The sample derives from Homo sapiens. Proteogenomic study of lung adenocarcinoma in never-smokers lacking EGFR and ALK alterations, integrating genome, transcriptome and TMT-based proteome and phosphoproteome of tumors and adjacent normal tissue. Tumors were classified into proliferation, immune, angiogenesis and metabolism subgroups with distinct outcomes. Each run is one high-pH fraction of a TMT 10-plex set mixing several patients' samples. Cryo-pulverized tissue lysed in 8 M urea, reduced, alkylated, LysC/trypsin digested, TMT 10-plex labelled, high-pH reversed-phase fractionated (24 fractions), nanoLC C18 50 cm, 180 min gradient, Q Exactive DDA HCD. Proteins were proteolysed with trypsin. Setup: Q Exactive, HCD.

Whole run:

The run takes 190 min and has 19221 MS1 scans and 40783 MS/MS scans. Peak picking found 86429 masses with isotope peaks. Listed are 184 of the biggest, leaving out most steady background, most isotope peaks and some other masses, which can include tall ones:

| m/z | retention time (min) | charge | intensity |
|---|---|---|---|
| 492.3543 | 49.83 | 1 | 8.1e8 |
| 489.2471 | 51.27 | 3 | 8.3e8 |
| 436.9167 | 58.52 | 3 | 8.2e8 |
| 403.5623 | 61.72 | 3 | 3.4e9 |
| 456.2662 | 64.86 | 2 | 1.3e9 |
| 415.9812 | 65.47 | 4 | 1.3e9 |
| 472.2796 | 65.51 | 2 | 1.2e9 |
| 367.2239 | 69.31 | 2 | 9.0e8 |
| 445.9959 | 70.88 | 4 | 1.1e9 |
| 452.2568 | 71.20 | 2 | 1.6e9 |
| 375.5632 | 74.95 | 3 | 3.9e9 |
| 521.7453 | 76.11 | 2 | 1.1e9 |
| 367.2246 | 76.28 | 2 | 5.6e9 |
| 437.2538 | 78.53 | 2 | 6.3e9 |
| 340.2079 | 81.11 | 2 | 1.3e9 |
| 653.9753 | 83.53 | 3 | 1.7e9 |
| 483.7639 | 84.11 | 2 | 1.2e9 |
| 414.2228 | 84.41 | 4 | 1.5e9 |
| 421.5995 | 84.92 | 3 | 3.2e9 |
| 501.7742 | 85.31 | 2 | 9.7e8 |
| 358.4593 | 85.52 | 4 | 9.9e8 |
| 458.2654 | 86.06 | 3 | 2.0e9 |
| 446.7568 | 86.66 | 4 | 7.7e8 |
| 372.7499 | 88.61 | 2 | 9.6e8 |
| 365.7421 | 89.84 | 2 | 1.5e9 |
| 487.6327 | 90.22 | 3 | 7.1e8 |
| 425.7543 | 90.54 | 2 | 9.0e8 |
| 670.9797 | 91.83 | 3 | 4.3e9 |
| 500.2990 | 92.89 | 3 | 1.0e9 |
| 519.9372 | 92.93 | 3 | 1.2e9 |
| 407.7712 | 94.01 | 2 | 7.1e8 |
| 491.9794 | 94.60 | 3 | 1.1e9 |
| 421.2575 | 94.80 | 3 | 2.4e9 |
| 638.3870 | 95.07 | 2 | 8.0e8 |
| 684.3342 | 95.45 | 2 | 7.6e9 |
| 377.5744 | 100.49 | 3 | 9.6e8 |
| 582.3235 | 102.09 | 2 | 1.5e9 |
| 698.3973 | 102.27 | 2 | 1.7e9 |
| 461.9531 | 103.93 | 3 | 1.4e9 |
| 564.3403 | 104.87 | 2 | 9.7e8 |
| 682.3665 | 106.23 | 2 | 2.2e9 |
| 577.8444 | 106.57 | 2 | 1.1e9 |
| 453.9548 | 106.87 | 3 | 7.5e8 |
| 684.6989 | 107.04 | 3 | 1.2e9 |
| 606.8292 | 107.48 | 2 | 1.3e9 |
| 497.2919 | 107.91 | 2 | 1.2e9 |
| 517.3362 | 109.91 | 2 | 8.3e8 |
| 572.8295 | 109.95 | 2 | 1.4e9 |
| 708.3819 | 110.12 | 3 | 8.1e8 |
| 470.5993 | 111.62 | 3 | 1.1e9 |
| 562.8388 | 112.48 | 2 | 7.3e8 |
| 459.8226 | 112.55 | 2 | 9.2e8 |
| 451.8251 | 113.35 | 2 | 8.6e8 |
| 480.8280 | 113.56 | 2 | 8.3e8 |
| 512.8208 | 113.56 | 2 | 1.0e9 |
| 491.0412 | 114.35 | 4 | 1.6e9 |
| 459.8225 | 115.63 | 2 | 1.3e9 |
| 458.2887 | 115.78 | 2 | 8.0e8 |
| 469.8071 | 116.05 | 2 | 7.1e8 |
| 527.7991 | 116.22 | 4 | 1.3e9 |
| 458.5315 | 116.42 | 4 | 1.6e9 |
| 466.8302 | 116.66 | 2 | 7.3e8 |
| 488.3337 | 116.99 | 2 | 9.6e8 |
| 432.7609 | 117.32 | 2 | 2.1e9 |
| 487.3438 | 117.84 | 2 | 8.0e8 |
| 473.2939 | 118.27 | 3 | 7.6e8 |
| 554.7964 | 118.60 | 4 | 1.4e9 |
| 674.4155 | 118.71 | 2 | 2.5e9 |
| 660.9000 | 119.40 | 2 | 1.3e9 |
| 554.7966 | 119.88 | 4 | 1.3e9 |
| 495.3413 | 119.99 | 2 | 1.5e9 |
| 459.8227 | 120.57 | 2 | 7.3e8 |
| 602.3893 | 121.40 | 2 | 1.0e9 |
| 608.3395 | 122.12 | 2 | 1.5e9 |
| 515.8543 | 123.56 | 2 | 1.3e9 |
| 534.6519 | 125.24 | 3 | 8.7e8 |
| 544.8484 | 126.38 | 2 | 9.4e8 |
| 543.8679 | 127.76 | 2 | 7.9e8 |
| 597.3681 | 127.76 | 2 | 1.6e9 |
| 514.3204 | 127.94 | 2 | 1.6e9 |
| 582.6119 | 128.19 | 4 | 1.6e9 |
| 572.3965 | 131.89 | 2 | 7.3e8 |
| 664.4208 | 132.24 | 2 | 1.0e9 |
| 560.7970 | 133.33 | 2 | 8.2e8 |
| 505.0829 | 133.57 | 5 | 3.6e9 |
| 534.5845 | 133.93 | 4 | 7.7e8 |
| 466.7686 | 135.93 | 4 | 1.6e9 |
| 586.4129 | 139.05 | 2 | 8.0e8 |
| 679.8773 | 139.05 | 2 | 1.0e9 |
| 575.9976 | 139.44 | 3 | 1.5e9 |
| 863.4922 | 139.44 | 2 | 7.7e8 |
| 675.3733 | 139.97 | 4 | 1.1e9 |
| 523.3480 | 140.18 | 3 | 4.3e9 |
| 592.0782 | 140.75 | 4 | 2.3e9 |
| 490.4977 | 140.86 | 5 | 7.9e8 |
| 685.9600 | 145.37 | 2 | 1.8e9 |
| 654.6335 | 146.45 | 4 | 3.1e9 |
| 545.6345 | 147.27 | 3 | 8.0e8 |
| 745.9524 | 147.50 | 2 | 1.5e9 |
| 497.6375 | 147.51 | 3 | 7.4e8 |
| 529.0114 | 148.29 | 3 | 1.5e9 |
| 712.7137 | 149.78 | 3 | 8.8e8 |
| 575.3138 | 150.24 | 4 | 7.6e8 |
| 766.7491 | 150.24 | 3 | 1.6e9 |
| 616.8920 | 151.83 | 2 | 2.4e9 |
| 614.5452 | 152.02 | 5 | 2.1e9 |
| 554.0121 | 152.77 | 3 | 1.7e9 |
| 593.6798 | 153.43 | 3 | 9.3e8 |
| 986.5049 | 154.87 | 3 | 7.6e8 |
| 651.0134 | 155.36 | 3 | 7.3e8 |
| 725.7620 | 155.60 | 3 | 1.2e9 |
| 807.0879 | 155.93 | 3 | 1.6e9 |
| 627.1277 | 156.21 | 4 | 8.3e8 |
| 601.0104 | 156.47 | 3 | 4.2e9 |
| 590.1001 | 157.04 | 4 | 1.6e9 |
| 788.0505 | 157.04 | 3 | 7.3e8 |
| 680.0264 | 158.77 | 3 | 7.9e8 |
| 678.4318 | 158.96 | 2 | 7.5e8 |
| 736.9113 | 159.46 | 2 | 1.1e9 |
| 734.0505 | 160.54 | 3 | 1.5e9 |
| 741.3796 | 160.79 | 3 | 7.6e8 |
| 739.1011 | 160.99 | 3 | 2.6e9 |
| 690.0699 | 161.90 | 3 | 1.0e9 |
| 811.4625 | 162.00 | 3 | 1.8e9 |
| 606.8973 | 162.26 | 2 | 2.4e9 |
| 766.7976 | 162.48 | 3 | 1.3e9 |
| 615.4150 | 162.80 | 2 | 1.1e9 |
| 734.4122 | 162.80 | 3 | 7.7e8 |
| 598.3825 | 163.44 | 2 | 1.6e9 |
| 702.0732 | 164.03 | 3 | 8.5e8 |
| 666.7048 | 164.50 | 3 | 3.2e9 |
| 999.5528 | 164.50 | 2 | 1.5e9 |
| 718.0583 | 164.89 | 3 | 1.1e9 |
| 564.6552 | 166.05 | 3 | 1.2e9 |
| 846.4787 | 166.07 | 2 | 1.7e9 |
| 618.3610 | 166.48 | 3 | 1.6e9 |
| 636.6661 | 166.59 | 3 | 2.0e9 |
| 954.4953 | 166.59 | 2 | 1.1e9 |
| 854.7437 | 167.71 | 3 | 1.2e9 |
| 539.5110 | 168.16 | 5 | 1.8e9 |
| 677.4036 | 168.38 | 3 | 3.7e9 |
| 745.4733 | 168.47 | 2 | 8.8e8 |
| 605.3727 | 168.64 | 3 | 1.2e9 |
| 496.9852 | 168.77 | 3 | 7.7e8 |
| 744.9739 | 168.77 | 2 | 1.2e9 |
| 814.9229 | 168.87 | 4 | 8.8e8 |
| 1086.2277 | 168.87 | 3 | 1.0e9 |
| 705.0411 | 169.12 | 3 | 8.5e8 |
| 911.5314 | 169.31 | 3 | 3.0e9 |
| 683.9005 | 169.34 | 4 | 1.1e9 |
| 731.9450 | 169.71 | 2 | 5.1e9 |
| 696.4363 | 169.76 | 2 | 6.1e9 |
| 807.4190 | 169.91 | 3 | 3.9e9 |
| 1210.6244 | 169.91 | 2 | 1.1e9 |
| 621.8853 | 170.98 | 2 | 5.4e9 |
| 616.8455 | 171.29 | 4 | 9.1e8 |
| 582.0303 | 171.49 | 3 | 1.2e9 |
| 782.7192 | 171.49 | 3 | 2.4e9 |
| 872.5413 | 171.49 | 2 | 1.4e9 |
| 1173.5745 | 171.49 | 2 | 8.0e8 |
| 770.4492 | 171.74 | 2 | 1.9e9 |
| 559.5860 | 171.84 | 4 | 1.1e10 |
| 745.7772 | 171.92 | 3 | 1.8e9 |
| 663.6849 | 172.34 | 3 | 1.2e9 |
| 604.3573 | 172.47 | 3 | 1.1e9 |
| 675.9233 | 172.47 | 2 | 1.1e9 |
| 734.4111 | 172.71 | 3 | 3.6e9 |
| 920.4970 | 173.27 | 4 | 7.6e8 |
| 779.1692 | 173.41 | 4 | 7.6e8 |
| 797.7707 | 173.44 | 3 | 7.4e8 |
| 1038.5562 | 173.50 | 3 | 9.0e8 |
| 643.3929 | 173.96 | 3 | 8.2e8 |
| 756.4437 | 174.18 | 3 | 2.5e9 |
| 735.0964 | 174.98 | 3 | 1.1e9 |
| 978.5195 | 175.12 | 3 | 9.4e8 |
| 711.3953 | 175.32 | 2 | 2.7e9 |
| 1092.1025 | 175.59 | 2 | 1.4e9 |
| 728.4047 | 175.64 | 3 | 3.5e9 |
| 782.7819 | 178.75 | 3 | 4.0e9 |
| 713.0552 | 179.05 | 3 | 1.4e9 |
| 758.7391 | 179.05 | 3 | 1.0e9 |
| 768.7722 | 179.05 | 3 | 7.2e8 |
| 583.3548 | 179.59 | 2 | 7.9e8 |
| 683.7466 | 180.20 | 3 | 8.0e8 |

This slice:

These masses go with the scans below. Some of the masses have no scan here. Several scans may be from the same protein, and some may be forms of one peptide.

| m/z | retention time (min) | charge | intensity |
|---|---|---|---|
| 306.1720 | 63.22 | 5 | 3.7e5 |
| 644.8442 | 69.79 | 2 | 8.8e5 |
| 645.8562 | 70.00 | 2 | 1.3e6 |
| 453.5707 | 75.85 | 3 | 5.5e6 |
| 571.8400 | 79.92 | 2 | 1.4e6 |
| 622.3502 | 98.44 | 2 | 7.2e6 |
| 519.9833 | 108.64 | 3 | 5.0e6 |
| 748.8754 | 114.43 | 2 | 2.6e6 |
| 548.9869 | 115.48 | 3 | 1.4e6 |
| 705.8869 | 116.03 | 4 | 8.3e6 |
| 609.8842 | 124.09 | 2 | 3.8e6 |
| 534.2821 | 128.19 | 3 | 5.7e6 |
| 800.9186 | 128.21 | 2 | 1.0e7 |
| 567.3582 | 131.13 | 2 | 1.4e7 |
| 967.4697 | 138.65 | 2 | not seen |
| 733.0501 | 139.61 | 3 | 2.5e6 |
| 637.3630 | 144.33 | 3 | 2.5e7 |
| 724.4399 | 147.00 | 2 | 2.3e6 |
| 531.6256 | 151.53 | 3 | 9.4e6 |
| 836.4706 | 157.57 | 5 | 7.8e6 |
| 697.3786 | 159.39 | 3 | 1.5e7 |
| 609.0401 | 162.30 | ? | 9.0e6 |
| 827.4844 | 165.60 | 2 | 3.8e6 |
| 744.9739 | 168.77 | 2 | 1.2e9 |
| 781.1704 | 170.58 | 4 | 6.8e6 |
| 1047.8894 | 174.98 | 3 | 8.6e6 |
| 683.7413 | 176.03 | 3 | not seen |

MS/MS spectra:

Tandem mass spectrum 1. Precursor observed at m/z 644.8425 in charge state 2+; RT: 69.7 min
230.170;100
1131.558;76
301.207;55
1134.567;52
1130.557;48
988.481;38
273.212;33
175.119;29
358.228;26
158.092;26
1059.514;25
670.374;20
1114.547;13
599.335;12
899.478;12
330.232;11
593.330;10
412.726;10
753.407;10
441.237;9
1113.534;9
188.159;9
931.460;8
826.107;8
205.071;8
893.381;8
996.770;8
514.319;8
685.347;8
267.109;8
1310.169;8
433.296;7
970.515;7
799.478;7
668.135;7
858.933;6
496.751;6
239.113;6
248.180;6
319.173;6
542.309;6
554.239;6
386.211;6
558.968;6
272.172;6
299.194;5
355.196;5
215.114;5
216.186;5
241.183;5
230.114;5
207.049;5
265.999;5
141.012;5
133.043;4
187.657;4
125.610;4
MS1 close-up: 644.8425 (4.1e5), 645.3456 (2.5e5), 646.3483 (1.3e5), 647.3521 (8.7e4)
First choice: [TMT6plex]-AGPSGATAGASGR [almost certain, 99%]
Peaks accounted for: 158.092 (y1-NH3), 175.119 (y1), 215.114 (y2-NH3), 230.114 (GAT internal), 230.170 (cleaved tag), 273.212 (a1), 301.207 (b1), 319.173 (y3), 330.232 (a2), 358.228 (b2), 514.319 (a4), 542.309 (b4), 599.335 (b5), 670.374 (b6), 753.407 (b7-H2O), 899.478 (b9), 931.460 (y11), 970.515 (b10), 988.481 (y12)

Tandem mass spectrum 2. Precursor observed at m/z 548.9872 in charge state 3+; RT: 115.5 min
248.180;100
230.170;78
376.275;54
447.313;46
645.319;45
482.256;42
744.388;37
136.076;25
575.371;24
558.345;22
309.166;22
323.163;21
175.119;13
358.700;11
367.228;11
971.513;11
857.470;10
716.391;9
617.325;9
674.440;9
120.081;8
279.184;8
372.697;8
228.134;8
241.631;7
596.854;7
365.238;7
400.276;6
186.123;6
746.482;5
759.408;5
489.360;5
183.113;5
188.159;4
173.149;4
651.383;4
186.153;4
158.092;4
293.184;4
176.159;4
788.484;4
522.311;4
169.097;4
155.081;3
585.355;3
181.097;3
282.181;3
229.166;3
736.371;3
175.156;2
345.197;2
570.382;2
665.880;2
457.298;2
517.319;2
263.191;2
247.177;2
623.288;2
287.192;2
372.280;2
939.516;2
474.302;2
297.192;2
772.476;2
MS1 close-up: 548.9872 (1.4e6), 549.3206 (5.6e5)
First choice: [TMT6plex]-HDYVLNVQAK[TMT6plex] [almost certain, 99%]
Peaks accounted for: 136.076 (imm Y), 228.134 (LN internal), 230.170 (cleaved tag), 241.631 (b2^2), 323.163 (b3^2), 367.228 (b1), 372.697 (b4^2), 376.275 (y1), 447.313 (y2), 482.256 (b2), 558.345 (y3-NH3), 575.371 (y3), 617.325 (a3), 645.319 (b3), 674.440 (y4), 716.391 (a4), 744.388 (b4), 788.484 (y5), 857.470 (b5), 971.513 (b6)

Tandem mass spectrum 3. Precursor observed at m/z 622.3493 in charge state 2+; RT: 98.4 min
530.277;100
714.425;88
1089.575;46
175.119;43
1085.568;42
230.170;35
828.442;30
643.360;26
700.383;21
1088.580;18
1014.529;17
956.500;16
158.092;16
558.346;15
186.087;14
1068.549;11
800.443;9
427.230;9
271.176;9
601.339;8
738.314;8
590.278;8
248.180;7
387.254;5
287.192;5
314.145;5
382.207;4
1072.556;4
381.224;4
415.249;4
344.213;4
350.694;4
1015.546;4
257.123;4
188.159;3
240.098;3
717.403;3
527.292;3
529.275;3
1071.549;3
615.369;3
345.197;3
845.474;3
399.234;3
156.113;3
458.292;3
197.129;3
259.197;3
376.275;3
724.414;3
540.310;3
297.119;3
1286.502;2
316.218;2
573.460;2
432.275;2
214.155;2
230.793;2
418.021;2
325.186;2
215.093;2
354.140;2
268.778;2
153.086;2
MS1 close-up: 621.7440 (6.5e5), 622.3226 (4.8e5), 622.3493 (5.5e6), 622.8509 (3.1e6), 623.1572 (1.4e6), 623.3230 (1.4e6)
First choice: [TMT6plex]-GGADIGQQIR [almost certain, 99%]
Peaks accounted for: 158.092 (y1-NH3), 175.119 (y1), 186.087 (GQ internal), 230.170 (cleaved tag), 257.123 (QQ internal), 259.197 (a1), 271.176 (y2-NH3), 287.192 (b1), 314.145 (GQQ internal), 316.218 (a2), 344.213 (b2), 387.254 (a3), 399.234 (y3-NH3), 415.249 (b3), 427.230 (IGQQ internal), 527.292 (y4-NH3), 530.277 (b4), 601.339 (y5), 615.369 (a5), 643.360 (b5), 700.383 (b6), 714.425 (y6), 800.443 (a7), 828.442 (b7), 956.500 (b8)

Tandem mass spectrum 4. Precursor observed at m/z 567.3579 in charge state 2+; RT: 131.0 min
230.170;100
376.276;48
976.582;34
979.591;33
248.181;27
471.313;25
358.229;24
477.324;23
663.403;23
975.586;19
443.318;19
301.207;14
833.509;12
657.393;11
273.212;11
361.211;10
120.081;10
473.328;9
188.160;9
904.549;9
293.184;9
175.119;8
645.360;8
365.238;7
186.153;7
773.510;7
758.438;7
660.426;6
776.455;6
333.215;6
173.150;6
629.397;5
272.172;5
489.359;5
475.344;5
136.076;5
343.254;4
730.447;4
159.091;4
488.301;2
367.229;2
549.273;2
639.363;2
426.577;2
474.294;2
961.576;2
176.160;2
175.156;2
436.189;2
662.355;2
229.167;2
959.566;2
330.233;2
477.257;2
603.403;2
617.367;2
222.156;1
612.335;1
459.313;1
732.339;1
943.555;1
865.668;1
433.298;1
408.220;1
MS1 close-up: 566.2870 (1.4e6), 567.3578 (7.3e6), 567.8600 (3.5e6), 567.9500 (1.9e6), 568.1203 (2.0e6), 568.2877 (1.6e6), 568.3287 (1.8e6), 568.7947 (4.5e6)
First choice: [TMT6plex]-MLGGLGK[TMT6plex] [more likely than not, 75%]
Peaks accounted for: 230.170 (cleaved tag), 333.215 (a1), 361.211 (b1), 376.276 (y1), 433.298 (y2), 474.294 (b2), 603.403 (y4), 660.426 (y5), 730.447 (a6), 758.438 (b6), 773.510 (y6)

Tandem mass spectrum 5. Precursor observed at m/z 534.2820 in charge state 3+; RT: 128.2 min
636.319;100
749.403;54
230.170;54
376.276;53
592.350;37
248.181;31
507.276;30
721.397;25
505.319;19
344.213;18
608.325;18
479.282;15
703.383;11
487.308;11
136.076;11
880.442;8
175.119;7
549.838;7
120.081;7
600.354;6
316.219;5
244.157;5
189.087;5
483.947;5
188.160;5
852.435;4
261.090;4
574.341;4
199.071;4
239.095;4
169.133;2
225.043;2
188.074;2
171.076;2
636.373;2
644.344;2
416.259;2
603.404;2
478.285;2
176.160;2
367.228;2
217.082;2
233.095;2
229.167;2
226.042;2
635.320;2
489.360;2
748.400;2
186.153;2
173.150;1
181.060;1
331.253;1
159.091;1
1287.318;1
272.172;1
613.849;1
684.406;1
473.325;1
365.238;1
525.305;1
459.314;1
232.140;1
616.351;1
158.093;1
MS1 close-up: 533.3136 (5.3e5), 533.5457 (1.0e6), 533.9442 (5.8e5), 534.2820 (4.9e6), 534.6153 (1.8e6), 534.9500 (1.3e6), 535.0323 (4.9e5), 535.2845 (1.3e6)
First choice: [TMT6plex]-NYELMESEK[TMT6plex] [almost certain, 99%]
Peaks accounted for: 136.076 (imm Y), 189.087 (ES-CO internal), 199.071 (ES-H2O internal), 217.082 (ES internal), 230.170 (cleaved tag), 233.095 (ME-CO internal), 244.157 (y2-H2O^2), 261.090 (ME internal), 316.219 (a1), 344.213 (b1), 376.276 (y1), 479.282 (a2), 487.308 (y2-H2O), 505.319 (y2), 507.276 (b2), 574.341 (y3-H2O), 592.350 (y3), 608.325 (a3), 636.319 (b3), 703.383 (y4-H2O), 721.397 (y4), 749.403 (b4), 852.435 (y5), 880.442 (b5)

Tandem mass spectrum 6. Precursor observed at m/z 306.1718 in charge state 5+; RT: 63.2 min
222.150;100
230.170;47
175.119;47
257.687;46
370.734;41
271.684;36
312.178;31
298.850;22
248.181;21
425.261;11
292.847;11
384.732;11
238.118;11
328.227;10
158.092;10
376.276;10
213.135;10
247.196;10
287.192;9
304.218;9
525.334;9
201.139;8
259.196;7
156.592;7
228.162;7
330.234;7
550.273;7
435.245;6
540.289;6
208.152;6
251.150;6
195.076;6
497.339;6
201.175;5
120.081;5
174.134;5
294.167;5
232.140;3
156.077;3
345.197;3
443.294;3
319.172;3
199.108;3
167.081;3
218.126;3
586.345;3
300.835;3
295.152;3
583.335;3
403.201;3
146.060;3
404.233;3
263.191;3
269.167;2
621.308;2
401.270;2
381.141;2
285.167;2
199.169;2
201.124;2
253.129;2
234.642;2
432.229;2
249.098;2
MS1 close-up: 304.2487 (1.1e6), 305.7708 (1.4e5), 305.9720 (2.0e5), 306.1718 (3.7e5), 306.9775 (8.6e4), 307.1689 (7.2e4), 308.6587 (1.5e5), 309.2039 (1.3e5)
First choice: [TMT6plex]-GRVPEM[Oxidation]ADLHR isolated at M+1 [highly likely, 90%]
Peaks accounted for: 156.592 (y2^2), 158.092 (y1-NH3), 175.119 (y1), 213.135 (y3^2), 222.150 (b2^2), 230.170 (cleaved tag), 251.150 (LH internal), 259.196 (a1), 271.684 (b3^2), 287.192 (b1), 294.167 (y2-H2O), 295.152 (y2-NH3), 312.178 (y2), 384.732 (b5^2), 425.261 (y3), 443.294 (b2), 525.334 (b3-NH3), 540.289 (y4)

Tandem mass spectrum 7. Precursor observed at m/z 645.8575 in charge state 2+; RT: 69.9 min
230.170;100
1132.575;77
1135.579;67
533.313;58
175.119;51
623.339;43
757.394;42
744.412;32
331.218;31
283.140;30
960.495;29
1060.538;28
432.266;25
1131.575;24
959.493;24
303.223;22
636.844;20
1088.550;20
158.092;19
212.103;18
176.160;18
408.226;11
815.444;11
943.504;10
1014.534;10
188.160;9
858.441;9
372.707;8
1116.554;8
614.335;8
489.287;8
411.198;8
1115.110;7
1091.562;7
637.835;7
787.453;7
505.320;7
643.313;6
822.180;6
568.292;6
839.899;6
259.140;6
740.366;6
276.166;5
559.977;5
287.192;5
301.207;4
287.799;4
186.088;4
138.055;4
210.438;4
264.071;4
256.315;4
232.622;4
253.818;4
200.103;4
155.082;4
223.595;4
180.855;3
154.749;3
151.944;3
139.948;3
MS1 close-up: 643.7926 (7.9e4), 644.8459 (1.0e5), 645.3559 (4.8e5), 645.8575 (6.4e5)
First choice: [TMT6plex]-TTTPNAQATR isolated at M+1 [almost certain, 99%]
Peaks accounted for: 158.092 (y1-NH3), 175.119 (y1), 230.170 (cleaved tag), 259.140 (y2-NH3), 276.166 (y2), 283.140 (PNA internal), 303.223 (a1), 331.218 (b1), 411.198 (PNAQ internal), 432.266 (b2), 505.320 (a3), 533.313 (b3), 636.844 (parent-NH3^2), 643.313 (y6-NH3), 740.366 (y7-NH3), 744.412 (b5), 757.394 (y7), 787.453 (a6), 815.444 (b6), 858.441 (y8), 943.504 (b7), 959.493 (y9), 960.495 (y9+i), 1014.534 (b8)

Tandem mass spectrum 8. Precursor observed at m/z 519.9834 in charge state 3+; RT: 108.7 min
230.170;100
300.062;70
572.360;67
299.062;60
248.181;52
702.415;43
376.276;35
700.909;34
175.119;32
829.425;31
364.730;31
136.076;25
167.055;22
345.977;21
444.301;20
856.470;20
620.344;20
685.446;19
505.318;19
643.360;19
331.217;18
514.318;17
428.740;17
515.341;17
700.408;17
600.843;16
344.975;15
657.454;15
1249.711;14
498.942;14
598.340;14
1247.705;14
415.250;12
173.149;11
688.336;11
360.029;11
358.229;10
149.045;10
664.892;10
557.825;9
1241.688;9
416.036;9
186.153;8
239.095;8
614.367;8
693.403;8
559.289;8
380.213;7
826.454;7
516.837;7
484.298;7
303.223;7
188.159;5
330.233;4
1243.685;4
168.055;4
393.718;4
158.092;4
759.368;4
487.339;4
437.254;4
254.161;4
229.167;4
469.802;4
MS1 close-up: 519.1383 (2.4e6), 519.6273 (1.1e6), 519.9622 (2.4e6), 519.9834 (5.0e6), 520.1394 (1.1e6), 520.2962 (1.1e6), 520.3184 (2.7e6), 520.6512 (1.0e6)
First choice: [TMT6plex]-TLAGIPRDEK[TMT6plex] [almost certain, 99%]
Peaks accounted for: 230.170 (cleaved tag), 303.223 (a1), 331.217 (b1), 376.276 (y1), 380.213 (y4-NH3^2), 428.740 (y5-NH3^2), 437.254 (y5^2), 444.301 (b2), 469.802 (b7^2), 487.339 (a3), 505.318 (y2), 515.341 (b3), 557.825 (y8^2), 572.360 (b4), 614.367 (y9^2), 620.344 (y3), 657.454 (a5), 685.446 (b5), 856.470 (y5-NH3)

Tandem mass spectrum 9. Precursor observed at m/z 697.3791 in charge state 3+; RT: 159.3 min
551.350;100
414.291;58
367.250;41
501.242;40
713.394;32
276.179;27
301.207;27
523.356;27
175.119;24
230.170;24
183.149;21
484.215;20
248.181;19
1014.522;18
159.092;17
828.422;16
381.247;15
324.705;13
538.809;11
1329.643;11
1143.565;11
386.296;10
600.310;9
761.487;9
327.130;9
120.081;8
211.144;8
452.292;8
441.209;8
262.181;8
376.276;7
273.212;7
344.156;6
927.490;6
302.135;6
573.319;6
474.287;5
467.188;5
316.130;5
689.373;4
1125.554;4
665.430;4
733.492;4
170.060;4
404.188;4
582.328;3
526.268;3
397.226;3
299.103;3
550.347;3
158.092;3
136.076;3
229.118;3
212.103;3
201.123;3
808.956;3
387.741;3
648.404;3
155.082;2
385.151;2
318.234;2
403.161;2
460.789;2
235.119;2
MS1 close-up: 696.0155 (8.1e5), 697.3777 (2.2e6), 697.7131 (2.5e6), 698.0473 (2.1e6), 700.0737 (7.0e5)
First choice: [TMT6plex]-ALHPLWESVDLVPGGDR [almost certain, 99%]
Peaks accounted for: 155.082 (PG internal), 158.092 (y1-NH3), 159.092 (imm W), 175.119 (y1), 183.149 (PL-CO internal), 201.123 (DL-CO internal), 211.144 (PL internal), 212.103 (PGG internal), 229.118 (DL internal), 230.170 (cleaved tag), 235.119 (HP internal), 273.212 (a1), 276.179 (b3^2), 301.207 (b1), 302.135 (SVD internal), 316.130 (WE internal), 324.705 (b4^2), 327.130 (PGGD internal), 381.247 (b5^2), 385.151 (WES-H2O internal), 386.296 (a2), 397.226 (PLW internal), 403.161 (WES internal), 404.188 (y4), 414.291 (b2), 474.287 (b6^2), 484.215 (y5-NH3), 501.242 (y5), 523.356 (a3), 526.268 (PLWE internal), 538.809 (b7^2), 551.350 (b3), 573.319 (b8-H2O^2), 582.328 (b8^2), 600.310 (y6), 648.404 (b4), 689.373 (b10^2), 713.394 (y7), 733.492 (a5), 761.487 (b5), 828.422 (y8), 927.490 (y9), 1014.522 (y10), 1125.554 (y11-H2O), 1143.565 (y11), 1329.643 (y12)

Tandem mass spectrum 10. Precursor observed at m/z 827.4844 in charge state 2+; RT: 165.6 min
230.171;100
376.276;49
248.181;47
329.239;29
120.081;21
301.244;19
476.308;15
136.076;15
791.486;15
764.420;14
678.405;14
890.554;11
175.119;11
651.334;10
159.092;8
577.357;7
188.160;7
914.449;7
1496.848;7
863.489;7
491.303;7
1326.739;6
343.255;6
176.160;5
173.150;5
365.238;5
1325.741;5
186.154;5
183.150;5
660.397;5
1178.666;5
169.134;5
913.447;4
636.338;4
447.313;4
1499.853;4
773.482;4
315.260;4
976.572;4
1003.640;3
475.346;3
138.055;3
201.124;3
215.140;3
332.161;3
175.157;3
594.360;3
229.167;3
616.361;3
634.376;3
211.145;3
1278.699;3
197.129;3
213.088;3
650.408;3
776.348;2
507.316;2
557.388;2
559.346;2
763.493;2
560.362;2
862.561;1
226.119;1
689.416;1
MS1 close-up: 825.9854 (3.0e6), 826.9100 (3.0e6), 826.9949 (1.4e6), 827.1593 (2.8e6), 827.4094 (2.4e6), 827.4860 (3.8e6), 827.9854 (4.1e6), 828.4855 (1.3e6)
First choice: [TMT6plex]-VFTTLVLC[Carbamidomethyl]DK[TMT6plex] [almost certain, 99%]
Peaks accounted for: 120.081 (imm F), 197.129 (TL-H2O internal), 215.140 (TL internal), 230.171 (cleaved tag), 301.244 (a1), 329.239 (b1), 376.276 (y1), 476.308 (b2), 491.303 (y2), 559.346 (b3-H2O), 577.357 (b3), 650.408 (a4), 651.334 (y3), 660.397 (b4-H2O), 678.405 (b4), 763.493 (a5), 764.420 (y4), 773.482 (b5-H2O), 791.486 (b5), 862.561 (a6), 863.489 (y5), 890.554 (b6), 976.572 (y6), 1003.640 (b7), 1178.666 (y8), 1278.699 (b9), 1325.741 (y9), 1326.739 (y9+i)

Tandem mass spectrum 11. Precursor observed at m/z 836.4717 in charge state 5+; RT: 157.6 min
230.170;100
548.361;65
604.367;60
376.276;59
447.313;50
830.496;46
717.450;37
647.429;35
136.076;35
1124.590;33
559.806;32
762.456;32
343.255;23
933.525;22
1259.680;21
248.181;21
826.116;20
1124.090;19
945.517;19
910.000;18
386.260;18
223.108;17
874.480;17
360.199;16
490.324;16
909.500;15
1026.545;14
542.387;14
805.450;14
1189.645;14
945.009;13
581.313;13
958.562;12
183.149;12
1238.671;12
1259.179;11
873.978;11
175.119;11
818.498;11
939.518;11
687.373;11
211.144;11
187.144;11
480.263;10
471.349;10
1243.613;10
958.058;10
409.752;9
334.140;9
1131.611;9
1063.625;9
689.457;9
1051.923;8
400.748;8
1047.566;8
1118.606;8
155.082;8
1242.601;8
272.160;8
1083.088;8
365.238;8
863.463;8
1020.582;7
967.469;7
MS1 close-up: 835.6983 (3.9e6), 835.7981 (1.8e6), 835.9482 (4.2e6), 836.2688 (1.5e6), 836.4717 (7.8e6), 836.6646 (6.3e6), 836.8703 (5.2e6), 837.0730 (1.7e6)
First choice: [TMT6plex]-IFNITDNAAIK[TMT6plex]PGTPLYAAHFRPGQYVDVTAK[TMT6plex] isolated at M+2 [almost certain, 99%]
Peaks accounted for: 136.076 (imm Y), 155.082 (PG internal), 183.149 (PL-CO internal), 211.144 (PL internal), 230.170 (cleaved tag), 272.160 (VTA internal), 343.255 (b1), 376.276 (y1), 447.313 (y2), 471.349 (IK[TMT6plex] internal), 490.324 (b2), 542.387 (AIK[TMT6plex] internal), 548.361 (y3), 604.367 (b3), 647.429 (y4), 689.457 (a4), 717.450 (b4), 762.456 (y5), 805.450 (y12^2), 818.498 (b5), 830.496 (b11^2), 873.978 (y13^2), 874.480 (y13^2+i), 909.500 (y14^2), 910.000 (y14^2+i), 933.525 (b6), 945.009 (y15^2), 945.517 (y15^2+i), 958.058 (b14^2), 958.562 (b14^2+i), 1026.545 (y16^2), 1047.566 (b7), 1083.088 (y17^2), 1118.606 (b8), 1131.611 (y18^2), 1189.645 (b9), 1259.179 (y21^2), 1259.680 (y21^2+i)

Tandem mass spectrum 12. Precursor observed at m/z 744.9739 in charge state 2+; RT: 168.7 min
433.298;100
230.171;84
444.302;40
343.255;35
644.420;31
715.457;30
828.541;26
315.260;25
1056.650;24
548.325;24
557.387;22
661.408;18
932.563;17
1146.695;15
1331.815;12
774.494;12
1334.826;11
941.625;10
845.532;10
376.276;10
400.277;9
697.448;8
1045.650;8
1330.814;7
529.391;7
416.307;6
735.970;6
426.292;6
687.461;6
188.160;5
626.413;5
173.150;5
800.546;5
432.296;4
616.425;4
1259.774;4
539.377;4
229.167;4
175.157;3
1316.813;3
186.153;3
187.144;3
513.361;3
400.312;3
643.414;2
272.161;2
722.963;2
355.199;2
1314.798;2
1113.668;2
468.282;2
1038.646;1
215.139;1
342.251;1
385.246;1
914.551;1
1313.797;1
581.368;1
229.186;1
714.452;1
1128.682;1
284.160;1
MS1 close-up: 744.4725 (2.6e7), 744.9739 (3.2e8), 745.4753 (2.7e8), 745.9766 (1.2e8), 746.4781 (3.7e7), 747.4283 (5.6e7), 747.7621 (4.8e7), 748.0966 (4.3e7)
First choice: [TMT6plex]-LTLSALLDGK[TMT6plex] [about even, 55%]; alternatively [TMT6plex]-LTLSALIDGK[TMT6plex] [about even, 40%]
Fragments explained for the first candidate: 187.144 (TL-CO internal), 215.139 (TL internal), 230.171 (cleaved tag), 272.161 (LSA internal), 315.260 (a1), 343.255 (b1), 376.276 (y1), 385.246 (LSAL internal), 416.307 (a2), 426.292 (b2-H2O), 433.298 (y2), 444.302 (b2), 529.391 (a3), 539.377 (b3-H2O), 548.325 (y3), 557.387 (b3), 616.425 (a4), 626.413 (b4-H2O), 644.420 (b4), 661.408 (y4), 687.461 (a5), 697.448 (b5-H2O), 715.457 (b5), 735.970 (parent-H2O^2), 774.494 (y5), 800.546 (a6), 828.541 (b6), 845.532 (y6), 914.551 (y7-H2O), 932.563 (y7), 941.625 (b7), 1038.646 (b8-H2O), 1045.650 (y8), 1056.650 (b8), 1113.668 (b9), 1128.682 (y9-H2O), 1146.695 (y9)

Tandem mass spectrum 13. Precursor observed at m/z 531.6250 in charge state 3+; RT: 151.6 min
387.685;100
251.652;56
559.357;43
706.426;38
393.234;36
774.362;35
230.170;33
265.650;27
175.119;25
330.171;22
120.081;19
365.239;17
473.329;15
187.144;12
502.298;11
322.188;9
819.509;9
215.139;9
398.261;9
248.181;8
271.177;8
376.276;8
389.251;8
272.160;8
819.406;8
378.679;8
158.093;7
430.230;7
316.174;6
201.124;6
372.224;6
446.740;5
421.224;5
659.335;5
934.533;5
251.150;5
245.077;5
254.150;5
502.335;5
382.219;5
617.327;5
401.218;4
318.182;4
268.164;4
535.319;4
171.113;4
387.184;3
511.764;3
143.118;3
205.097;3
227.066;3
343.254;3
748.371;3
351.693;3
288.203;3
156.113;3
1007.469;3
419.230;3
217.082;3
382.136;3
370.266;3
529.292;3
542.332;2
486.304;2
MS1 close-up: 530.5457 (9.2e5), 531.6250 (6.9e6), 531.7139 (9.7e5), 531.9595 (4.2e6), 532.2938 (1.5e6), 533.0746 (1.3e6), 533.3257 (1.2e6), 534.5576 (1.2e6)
First choice: [TMT6plex]-YHEDIFGLTLR [almost certain, 99%]
Peaks accounted for: 120.081 (imm F), 143.118 (GL-CO internal), 158.093 (y1-NH3), 171.113 (GL internal), 175.119 (y1), 187.144 (LT-CO internal), 205.097 (FG internal), 215.139 (LT internal), 217.082 (ED-CO internal), 227.066 (ED-H2O internal), 230.170 (cleaved tag), 245.077 (ED internal), 254.150 (GLT-H2O internal), 265.650 (b2^2), 271.177 (y2-NH3), 272.160 (GLT internal), 288.203 (y2), 318.182 (IFG internal), 330.171 (b3^2), 365.239 (a1), 372.224 (y3-NH3), 378.679 (b4-H2O^2), 382.136 (HED internal), 387.685 (b4^2), 389.251 (y3), 393.234 (b1), 419.230 (FGLT internal), 502.298 (a2), 502.335 (y4), 542.332 (y5-NH3), 559.357 (y5), 659.335 (b3), 706.426 (y6), 774.362 (b4), 819.509 (y7), 934.533 (y8)

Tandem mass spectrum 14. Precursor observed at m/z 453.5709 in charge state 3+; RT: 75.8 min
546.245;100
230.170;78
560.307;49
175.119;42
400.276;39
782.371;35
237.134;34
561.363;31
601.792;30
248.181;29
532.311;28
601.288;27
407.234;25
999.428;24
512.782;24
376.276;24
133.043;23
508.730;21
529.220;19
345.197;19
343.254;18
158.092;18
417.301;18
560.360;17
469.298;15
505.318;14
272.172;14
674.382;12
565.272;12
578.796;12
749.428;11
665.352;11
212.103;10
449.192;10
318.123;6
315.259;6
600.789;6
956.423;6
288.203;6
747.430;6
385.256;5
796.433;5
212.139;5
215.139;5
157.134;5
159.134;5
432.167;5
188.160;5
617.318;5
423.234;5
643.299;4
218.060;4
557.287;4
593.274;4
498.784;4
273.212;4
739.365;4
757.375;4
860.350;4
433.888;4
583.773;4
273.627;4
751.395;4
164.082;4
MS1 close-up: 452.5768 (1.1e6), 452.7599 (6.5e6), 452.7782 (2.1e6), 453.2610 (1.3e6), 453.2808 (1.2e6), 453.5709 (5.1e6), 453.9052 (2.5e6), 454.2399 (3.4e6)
First choice: [TMT6plex]-IGC[Carbamidomethyl]PRPNC[Carbamidomethyl]R [almost certain, 99%]
Peaks accounted for: 133.043 (imm C(cam)), 158.092 (y1-NH3), 175.119 (y1), 212.103 (PN internal), 218.060 (GC[Carbamidomethyl] internal), 230.170 (cleaved tag), 273.627 (y4^2), 315.259 (a1), 318.123 (y2-NH3), 343.254 (b1), 400.276 (b2), 407.234 (b5^2), 432.167 (y3-NH3), 449.192 (y3), 508.730 (y8^2), 512.782 (b7^2), 529.220 (y4-NH3), 532.311 (a3), 546.245 (y4), 560.307 (b3), 782.371 (y6-NH3), 796.433 (b5-NH3), 999.428 (y8-NH3)

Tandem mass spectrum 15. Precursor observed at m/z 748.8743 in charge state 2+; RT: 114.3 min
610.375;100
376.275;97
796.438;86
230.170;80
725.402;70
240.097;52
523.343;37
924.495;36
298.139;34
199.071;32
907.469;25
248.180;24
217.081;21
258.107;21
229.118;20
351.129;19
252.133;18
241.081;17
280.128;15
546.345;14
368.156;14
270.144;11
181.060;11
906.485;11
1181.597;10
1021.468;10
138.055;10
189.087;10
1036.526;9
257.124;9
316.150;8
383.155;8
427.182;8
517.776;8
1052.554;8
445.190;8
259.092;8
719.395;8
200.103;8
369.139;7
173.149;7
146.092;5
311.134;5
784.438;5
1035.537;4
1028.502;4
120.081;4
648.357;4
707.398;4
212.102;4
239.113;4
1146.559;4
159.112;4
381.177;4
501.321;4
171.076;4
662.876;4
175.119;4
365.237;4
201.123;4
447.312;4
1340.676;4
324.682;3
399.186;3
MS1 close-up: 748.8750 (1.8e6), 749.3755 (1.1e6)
First choice: ESVEQQADSFK[TMT6plex] [almost certain, 99%]
Peaks accounted for: 120.081 (imm F), 189.087 (a2), 199.071 (b2-H2O), 200.103 (QA internal), 201.123 (VE-CO internal), 217.081 (b2), 229.118 (VE internal), 230.170 (cleaved tag), 240.097 (EQ-H2O internal), 257.124 (QQ internal), 258.107 (EQ internal), 298.139 (b3-H2O), 316.150 (b3), 376.275 (y1), 427.182 (b4-H2O), 445.190 (b4), 517.776 (y7-H2O^2), 523.343 (y2), 610.375 (y3), 707.398 (y4-H2O), 725.402 (y4), 796.438 (y5), 906.485 (y6-H2O), 907.469 (y6-NH3), 924.495 (y6), 1035.537 (y7-NH3), 1052.554 (y7), 1181.597 (y8)

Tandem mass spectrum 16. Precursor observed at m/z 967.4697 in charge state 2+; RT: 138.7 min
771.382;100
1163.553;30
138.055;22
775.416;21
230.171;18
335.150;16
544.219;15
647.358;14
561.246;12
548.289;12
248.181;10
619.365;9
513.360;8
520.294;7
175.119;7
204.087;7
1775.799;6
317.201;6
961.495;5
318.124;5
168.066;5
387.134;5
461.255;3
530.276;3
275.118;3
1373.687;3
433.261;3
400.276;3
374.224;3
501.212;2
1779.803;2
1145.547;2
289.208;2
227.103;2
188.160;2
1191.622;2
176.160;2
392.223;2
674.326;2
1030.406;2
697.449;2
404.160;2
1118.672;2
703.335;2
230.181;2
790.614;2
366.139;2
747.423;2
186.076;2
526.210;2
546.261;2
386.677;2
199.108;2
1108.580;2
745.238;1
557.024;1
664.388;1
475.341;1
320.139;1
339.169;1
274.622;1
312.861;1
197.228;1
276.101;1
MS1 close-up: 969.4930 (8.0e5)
First choice: [TMT6plex]-SGSSVQWSDPLPEC[Carbamidomethyl]R [almost certain, 99%]
Peaks accounted for: 175.119 (y1), 199.108 (PE-CO internal), 227.103 (PE internal), 230.171 (cleaved tag), 289.208 (a1), 317.201 (b1), 318.124 (y2-NH3), 335.150 (y2), 374.224 (b2), 387.134 (PEC[Carbamidomethyl] internal), 433.261 (a3), 461.255 (b3), 520.294 (a4), 530.276 (b4-H2O), 544.219 (y4-NH3), 548.289 (b4), 561.246 (y4), 619.365 (a5), 647.358 (b5), 674.326 (y5), 747.423 (a6), 771.382 (y6), 775.416 (b6), 961.495 (b7), 1145.547 (b9-H2O), 1163.553 (b9), 1373.687 (b11)

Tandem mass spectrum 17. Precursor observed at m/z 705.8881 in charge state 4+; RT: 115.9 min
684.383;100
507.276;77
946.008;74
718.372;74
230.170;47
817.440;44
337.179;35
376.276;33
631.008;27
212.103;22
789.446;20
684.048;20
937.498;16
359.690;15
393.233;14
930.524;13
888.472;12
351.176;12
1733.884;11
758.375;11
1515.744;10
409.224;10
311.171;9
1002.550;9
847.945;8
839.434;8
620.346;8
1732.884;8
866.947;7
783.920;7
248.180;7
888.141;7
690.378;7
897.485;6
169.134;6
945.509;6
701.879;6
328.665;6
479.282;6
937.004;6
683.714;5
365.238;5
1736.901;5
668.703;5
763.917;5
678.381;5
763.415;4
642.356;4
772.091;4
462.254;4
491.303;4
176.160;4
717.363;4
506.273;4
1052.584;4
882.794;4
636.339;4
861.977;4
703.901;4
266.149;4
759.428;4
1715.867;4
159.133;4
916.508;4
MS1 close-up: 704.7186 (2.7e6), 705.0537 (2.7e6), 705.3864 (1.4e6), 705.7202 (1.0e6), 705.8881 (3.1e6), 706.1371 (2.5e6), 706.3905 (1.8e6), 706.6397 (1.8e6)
First choice: [TMT6plex]-YNPNVLPVQC[Carbamidomethyl]TGK[TMT6plex]RDEDK[TMT6plex] [almost certain, 99%]
Peaks accounted for: 212.103 (NP internal), 230.170 (cleaved tag), 311.171 (PNV internal), 365.238 (a1), 376.276 (y1), 393.233 (b1), 479.282 (a2), 491.303 (y2), 507.276 (b2), 620.346 (y3), 631.008 (y12^3), 668.703 (y13^3), 690.378 (a4), 703.901 (y8^2), 717.363 (y4-H2O), 718.372 (b4), 772.091 (y16^3), 783.920 (y9^2), 789.446 (a5), 817.440 (b5), 839.434 (y10-NH3^2), 847.945 (y10^2), 888.472 (y11-H2O^2), 897.485 (y11^2), 930.524 (b6), 937.004 (y12-H2O^2), 937.498 (y12-NH3^2), 946.008 (y12^2), 1002.550 (y13^2)

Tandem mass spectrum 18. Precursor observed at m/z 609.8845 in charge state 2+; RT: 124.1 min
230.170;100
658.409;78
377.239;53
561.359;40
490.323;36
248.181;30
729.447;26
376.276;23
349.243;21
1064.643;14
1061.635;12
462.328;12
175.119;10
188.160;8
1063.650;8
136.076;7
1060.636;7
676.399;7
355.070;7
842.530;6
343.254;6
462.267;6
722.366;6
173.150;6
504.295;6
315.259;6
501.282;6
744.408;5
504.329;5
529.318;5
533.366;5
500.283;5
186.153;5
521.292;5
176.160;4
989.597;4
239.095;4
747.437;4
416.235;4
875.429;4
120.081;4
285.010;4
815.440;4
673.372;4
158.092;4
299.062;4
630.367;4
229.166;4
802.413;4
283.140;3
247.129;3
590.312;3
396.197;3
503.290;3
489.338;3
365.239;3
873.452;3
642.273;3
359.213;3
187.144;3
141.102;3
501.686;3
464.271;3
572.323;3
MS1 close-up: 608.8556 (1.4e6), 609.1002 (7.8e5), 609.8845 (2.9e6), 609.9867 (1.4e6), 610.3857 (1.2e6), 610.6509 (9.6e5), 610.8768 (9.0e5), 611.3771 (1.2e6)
First choice: [TMT6plex]-FIAPGQK[TMT6plex] [almost certain, 99%]
Peaks accounted for: 120.081 (imm F), 230.170 (cleaved tag), 283.140 (PGQ internal), 349.243 (a1), 376.276 (y1), 377.239 (b1), 462.328 (a2), 490.323 (b2), 533.366 (a3), 561.359 (b3), 658.409 (b4), 729.447 (y5), 842.530 (y6)

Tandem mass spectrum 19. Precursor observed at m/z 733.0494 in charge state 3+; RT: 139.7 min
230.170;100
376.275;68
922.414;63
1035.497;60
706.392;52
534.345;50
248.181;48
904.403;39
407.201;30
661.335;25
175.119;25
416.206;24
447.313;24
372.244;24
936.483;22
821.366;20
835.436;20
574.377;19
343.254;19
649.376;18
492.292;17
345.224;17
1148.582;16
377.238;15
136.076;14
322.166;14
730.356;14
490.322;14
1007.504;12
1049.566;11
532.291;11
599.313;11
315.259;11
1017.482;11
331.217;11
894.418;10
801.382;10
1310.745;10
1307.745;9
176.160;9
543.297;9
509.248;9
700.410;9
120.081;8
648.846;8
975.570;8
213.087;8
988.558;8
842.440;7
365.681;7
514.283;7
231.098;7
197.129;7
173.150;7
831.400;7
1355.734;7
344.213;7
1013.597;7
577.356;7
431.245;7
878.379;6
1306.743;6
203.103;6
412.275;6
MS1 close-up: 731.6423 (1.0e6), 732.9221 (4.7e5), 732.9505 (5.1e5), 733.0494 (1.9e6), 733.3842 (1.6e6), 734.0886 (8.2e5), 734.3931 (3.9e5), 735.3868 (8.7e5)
First choice: [TMT6plex]-NSTEC[Carbamidomethyl]TLILTEGDSAK[TMT6plex] [almost certain, 99%]
Peaks accounted for: 203.103 (TE-CO internal), 213.087 (TE-H2O internal), 230.170 (cleaved tag), 231.098 (TE internal), 344.213 (b1), 376.275 (y1), 431.245 (b2), 447.313 (y2), 514.283 (b3-H2O), 532.291 (b3), 534.345 (y3), 649.376 (y4), 661.335 (b4), 706.392 (y5), 821.366 (b5), 835.436 (y6), 894.418 (a6), 904.403 (b6-H2O), 922.414 (b6), 936.483 (y7), 1007.504 (a7), 1017.482 (b7-H2O), 1035.497 (b7), 1049.566 (y8), 1148.582 (b8)

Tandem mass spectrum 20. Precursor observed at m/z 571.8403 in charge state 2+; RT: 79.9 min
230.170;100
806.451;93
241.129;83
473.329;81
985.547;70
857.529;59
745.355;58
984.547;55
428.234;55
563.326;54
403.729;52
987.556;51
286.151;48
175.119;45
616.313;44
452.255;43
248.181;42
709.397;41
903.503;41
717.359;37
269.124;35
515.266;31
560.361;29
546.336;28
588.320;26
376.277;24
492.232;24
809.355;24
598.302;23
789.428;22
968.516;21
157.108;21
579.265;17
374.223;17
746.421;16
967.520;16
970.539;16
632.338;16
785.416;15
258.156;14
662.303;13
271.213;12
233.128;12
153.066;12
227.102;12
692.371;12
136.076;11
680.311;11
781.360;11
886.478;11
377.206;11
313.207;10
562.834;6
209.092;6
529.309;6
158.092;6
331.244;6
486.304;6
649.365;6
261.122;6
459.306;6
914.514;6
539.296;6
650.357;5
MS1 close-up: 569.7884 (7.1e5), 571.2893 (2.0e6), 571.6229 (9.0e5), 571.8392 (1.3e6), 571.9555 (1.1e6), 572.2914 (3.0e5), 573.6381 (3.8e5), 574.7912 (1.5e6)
First choice: REPSLSPK[TMT6plex] [highly likely, 95%]
Peaks accounted for: 230.170 (cleaved tag), 258.156 (a2), 269.124 (b2-NH3), 286.151 (b2), 376.277 (y1), 473.329 (y2), 560.361 (y3), 562.834 (parent-H2O^2), 563.326 (parent-NH3^2), 857.529 (y6)

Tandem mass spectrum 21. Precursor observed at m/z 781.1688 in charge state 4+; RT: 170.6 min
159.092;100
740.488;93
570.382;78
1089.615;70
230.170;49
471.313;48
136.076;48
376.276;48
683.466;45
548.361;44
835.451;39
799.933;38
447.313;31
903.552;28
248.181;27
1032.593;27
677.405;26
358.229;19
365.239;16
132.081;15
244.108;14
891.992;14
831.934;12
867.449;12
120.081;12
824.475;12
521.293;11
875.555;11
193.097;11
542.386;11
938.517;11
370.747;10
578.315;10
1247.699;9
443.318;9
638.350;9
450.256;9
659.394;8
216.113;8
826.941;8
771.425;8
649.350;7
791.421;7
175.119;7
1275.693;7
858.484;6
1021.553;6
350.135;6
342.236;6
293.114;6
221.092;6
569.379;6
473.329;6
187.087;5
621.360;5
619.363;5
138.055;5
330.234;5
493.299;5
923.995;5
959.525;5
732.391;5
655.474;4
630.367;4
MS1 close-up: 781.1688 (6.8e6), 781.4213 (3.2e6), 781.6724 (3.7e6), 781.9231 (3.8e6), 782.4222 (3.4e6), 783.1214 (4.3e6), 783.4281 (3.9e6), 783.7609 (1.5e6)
First choice: [TMT6plex]-GALVLGYEGWLAGYQMNFETAK[TMT6plex]SR isolated at M+2 [highly likely, 90%]
Peaks accounted for: 120.081 (imm F), 136.076 (imm Y), 159.092 (imm W), 175.119 (y1), 193.097 (GY-CO internal), 216.113 (GW-CO internal), 221.092 (GY internal), 230.170 (cleaved tag), 244.108 (GW internal), 293.114 (YE internal), 330.234 (a2), 350.135 (GYE internal), 358.229 (b2), 443.318 (a3), 471.313 (b3), 542.386 (a4), 570.382 (b4), 655.474 (a5), 659.394 (ETAK[TMT6plex] internal), 683.466 (b5), 740.488 (b6), 875.555 (a7), 903.552 (b7), 1032.593 (b8), 1089.615 (b9), 1247.699 (a10), 1275.693 (b10)

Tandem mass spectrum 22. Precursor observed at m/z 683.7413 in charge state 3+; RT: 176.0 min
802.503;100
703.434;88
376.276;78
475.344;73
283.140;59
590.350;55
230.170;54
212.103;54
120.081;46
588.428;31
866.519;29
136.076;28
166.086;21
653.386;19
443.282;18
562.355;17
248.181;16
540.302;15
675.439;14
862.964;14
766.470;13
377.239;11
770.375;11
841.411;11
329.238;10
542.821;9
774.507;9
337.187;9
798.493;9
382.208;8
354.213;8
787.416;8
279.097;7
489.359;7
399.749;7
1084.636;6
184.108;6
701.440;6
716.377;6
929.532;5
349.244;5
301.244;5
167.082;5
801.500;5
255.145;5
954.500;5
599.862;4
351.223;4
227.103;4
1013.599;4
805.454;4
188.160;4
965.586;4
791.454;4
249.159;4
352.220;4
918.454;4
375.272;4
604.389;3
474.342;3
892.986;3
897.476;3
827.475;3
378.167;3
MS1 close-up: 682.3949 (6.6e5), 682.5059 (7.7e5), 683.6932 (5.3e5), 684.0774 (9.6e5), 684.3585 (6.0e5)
First choice: [TMT6plex]-VNFLVPNAVYDIVK[TMT6plex] [almost certain, 99%]
Peaks accounted for: 120.081 (imm F), 136.076 (imm Y), 184.108 (PN-CO internal), 212.103 (PN internal), 230.170 (cleaved tag), 279.097 (YD internal), 283.140 (PNA internal), 301.244 (a1), 329.238 (b1), 376.276 (y1), 378.167 (VYD internal), 382.208 (VPNA internal), 443.282 (b2), 475.344 (y2), 562.355 (a3), 588.428 (y3), 590.350 (b3), 675.439 (a4), 703.434 (b4), 774.507 (a5), 802.503 (b5), 866.519 (y5), 965.586 (y6), 1013.599 (b7), 1084.636 (b8)

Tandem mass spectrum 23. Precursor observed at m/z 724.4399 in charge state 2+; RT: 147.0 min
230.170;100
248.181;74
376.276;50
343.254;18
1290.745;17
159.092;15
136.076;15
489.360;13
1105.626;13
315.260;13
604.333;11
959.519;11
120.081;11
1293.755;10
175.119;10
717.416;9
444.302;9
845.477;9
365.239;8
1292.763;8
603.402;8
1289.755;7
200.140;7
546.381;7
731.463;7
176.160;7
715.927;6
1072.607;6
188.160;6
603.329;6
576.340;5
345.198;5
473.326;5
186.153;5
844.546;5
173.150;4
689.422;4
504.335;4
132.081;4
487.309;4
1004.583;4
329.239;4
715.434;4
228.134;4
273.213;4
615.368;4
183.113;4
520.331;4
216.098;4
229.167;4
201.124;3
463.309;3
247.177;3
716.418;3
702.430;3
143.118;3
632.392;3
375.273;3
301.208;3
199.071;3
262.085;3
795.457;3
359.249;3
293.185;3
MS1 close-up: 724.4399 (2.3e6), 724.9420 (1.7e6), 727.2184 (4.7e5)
First choice: [TMT6plex]-LTC[Carbamidomethyl]LQNLK[TMT6plex] [almost certain, 99%]
Peaks accounted for: 230.170 (cleaved tag), 315.260 (a1), 343.254 (b1), 359.249 (y1-NH3), 376.276 (y1), 444.302 (b2), 489.360 (y2), 576.340 (a3), 603.402 (y3), 604.333 (b3), 689.422 (a4), 715.434 (parent-H2O^2), 715.927 (parent-NH3^2), 717.416 (b4), 731.463 (y4), 844.546 (y5), 845.477 (b5), 959.519 (b6), 1004.583 (y6), 1072.607 (b7), 1105.626 (y7)

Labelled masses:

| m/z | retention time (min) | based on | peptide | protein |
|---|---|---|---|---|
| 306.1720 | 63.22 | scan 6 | [TMT6plex]-GRVPEM[Oxidation]ADLHR isolated at M+1 | SKIC2 |
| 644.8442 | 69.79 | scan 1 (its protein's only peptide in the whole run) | [TMT6plex]-AGPSGATAGASGR | PRR12 (rests on one peptide) |
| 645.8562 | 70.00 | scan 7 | [TMT6plex]-TTTPNAQATR isolated at M+1 | CD55 |
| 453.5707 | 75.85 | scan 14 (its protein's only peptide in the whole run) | [TMT6plex]-IGC[Carbamidomethyl]PRPNC[Carbamidomethyl]R | PIP4P2 (rests on one peptide) |
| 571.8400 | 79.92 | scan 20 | REPSLSPK[TMT6plex] | CD55 |
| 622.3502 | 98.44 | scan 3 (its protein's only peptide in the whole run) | [TMT6plex]-GGADIGQQIR | DDX3X (or a close relative) (rests on one peptide) |
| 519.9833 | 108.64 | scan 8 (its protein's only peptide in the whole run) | [TMT6plex]-TLAGIPRDEK[TMT6plex] | MMRN1 (rests on one peptide) |
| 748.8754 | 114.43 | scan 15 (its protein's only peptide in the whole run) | ESVEQQADSFK[TMT6plex] | OPA1 (rests on one peptide) |
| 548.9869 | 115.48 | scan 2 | [TMT6plex]-HDYVLNVQAK[TMT6plex] | CA5B |
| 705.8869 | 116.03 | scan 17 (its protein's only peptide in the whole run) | [TMT6plex]-YNPNVLPVQC[Carbamidomethyl]TGK[TMT6plex]RDEDK[TMT6plex] | ATP1B1 (rests on one peptide) |
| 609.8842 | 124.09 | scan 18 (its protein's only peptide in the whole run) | [TMT6plex]-FIAPGQK[TMT6plex] | NARS2 (rests on one peptide) |
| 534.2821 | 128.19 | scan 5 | [TMT6plex]-NYELMESEK[TMT6plex] | ERLIN2 |
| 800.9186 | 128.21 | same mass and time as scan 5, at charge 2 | [TMT6plex]-NYELMESEK[TMT6plex] | ERLIN2 |
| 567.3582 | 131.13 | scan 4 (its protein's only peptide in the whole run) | [TMT6plex]-MLGGLGK[TMT6plex] (uncertain) | FAM25A, if the peptide is right (rests on one peptide) |
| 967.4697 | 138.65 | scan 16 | [TMT6plex]-SGSSVQWSDPLPEC[Carbamidomethyl]R | CD55 |
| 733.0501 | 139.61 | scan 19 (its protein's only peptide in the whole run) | [TMT6plex]-NSTEC[Carbamidomethyl]TLILTEGDSAK[TMT6plex] | TOP2A (rests on one peptide) |
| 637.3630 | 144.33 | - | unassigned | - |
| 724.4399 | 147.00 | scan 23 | [TMT6plex]-LTC[Carbamidomethyl]LQNLK[TMT6plex] | CD55 |
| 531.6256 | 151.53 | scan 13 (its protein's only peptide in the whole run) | [TMT6plex]-YHEDIFGLTLR | NOS3 (rests on one peptide) |
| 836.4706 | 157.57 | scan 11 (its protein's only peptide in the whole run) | [TMT6plex]-IFNITDNAAIK[TMT6plex]PGTPLYAAHFRPGQYVDVTAK[TMT6plex] isolated at M+2 | MRPL3 (rests on one peptide) |
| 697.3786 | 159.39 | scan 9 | [TMT6plex]-ALHPLWESVDLVPGGDR | CA5B |
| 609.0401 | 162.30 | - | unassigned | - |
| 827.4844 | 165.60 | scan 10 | [TMT6plex]-VFTTLVLC[Carbamidomethyl]DK[TMT6plex] | SKIC2 |
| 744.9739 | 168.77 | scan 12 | [TMT6plex]-LTLSALLDGK[TMT6plex] (I or L uncertain) | VDAC1 (or a close relative) |
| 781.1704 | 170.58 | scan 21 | [TMT6plex]-GALVLGYEGWLAGYQMNFETAK[TMT6plex]SR isolated at M+2 | VDAC1 |
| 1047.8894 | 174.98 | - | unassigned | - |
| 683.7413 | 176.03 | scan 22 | [TMT6plex]-VNFLVPNAVYDIVK[TMT6plex] | ERLIN2 |

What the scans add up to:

- Scans 2 and 9: 2 peptides of Carbonic anhydrase 5B, mitochondrial (CA5B, Q9Y2D0). These scans cover residues 47-63 and 298-307 of its 317 residues.
- Scans 5 and 22: 2 peptides of Erlin-2 (ERLIN2, O94905). These scans cover residues 92-105 and 182-190 of its 339 residues.
- Scans 6 and 10: 2 peptides of Superkiller complex protein 2 (SKIC2, Q15477). These scans cover residues 721-731 and 870-879 of its 1246 residues.
- Scans 7, 16, 20 and 23: 4 peptides of Complement decay-accelerating factor (CD55, P08174). These scans cover residues 135-150, 207-221 and 320-329 of its 381 residues.
- Scans 12 and 21: 2 peptides of Non-selective voltage-gated ion channel VDAC1 (VDAC1, P21796). These scans cover residues 140-163 and 257-266 of its 283 residues. 1 of the peptides could also come from a close relative.